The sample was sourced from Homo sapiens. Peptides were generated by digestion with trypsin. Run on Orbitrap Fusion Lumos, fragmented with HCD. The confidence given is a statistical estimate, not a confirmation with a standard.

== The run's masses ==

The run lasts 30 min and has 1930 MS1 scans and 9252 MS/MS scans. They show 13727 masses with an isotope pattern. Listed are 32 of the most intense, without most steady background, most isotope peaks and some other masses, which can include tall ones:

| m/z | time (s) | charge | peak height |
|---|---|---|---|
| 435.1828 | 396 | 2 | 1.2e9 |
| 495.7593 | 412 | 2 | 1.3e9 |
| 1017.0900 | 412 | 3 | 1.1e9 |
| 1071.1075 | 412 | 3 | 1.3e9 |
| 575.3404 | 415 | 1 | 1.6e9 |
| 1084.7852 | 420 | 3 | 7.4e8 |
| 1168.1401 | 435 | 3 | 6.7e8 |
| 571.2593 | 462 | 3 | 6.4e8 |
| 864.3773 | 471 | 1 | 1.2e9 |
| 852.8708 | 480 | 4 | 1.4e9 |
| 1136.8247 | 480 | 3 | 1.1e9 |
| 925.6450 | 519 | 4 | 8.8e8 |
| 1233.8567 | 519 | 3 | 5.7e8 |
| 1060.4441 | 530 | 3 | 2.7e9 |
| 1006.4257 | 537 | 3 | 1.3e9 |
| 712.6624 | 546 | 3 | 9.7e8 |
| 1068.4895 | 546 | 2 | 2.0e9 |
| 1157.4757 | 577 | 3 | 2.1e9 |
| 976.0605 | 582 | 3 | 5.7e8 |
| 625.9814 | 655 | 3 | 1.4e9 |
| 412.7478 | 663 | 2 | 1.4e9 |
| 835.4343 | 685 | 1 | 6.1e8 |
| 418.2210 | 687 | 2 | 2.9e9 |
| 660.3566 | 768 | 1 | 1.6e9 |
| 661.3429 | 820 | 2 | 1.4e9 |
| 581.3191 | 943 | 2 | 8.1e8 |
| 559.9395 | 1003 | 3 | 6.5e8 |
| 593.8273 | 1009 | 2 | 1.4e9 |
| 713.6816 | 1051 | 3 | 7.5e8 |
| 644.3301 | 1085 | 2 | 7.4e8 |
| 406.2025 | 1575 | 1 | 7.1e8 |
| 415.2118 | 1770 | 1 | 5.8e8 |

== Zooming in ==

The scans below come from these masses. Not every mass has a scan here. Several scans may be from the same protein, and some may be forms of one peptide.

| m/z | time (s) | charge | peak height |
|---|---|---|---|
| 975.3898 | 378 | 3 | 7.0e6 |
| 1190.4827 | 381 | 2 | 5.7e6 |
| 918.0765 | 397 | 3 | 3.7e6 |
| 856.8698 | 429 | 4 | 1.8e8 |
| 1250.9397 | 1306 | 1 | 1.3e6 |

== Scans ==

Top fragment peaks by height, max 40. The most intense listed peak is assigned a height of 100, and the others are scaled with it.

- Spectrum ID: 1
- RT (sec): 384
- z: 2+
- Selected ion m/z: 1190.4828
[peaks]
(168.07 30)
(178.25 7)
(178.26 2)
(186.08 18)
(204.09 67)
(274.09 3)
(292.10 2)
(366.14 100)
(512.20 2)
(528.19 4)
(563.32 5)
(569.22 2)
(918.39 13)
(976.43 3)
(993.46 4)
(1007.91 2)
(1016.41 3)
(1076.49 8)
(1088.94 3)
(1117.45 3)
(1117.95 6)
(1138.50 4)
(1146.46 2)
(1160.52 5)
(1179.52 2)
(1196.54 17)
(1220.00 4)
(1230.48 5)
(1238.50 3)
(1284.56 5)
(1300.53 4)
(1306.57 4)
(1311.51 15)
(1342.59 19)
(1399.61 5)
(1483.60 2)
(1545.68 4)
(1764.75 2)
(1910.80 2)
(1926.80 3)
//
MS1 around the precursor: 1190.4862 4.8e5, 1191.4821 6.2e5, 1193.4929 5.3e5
Peak annotations: no assignments
Interpretation: no peptide assigned

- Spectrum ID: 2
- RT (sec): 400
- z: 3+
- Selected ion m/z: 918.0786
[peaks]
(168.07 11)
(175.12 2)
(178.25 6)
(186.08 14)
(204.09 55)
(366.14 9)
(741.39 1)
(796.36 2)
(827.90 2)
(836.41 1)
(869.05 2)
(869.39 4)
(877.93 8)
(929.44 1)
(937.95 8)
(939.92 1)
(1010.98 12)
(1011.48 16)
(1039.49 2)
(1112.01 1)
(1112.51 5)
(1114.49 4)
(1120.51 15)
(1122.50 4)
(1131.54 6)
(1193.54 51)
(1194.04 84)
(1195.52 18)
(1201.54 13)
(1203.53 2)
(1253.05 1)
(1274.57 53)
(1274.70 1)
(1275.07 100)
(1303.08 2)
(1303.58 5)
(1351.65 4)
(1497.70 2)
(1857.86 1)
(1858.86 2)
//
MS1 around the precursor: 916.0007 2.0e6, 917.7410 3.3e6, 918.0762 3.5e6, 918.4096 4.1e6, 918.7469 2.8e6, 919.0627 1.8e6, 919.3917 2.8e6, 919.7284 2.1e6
Peak annotations: no assignments
Interpretation: unassigned

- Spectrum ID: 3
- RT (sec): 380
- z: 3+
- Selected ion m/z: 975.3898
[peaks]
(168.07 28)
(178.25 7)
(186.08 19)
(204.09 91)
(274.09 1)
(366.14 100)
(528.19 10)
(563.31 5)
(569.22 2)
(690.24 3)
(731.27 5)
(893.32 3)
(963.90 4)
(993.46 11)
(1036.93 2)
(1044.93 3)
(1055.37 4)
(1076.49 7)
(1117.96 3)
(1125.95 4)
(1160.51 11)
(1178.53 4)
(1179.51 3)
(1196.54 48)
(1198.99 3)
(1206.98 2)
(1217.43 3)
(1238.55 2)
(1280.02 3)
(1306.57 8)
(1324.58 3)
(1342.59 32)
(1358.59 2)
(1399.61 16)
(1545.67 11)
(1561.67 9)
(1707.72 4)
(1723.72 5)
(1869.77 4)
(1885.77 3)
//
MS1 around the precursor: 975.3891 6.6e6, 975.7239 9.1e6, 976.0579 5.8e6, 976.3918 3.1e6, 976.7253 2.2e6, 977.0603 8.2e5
Peak annotations: no assignments
Interpretation: not identified

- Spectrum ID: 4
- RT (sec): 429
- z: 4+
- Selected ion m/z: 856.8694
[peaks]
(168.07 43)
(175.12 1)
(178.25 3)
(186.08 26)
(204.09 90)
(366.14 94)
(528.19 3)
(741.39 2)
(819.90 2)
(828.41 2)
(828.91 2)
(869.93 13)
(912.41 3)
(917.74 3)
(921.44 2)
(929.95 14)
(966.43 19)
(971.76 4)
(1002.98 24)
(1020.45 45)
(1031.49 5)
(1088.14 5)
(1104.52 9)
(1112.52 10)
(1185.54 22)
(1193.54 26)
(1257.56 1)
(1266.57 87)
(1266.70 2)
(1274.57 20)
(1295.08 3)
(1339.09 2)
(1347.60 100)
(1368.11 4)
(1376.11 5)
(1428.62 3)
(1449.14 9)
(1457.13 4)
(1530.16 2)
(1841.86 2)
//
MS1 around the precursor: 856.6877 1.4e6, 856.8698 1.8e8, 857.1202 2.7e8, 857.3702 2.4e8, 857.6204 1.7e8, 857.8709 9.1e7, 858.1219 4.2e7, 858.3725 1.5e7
Peak annotations: no assignments
Interpretation: unknown

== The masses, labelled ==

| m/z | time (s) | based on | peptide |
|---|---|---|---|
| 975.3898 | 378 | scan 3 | unknown |
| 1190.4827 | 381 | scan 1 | unknown |
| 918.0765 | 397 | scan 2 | unknown |
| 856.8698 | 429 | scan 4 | unknown |
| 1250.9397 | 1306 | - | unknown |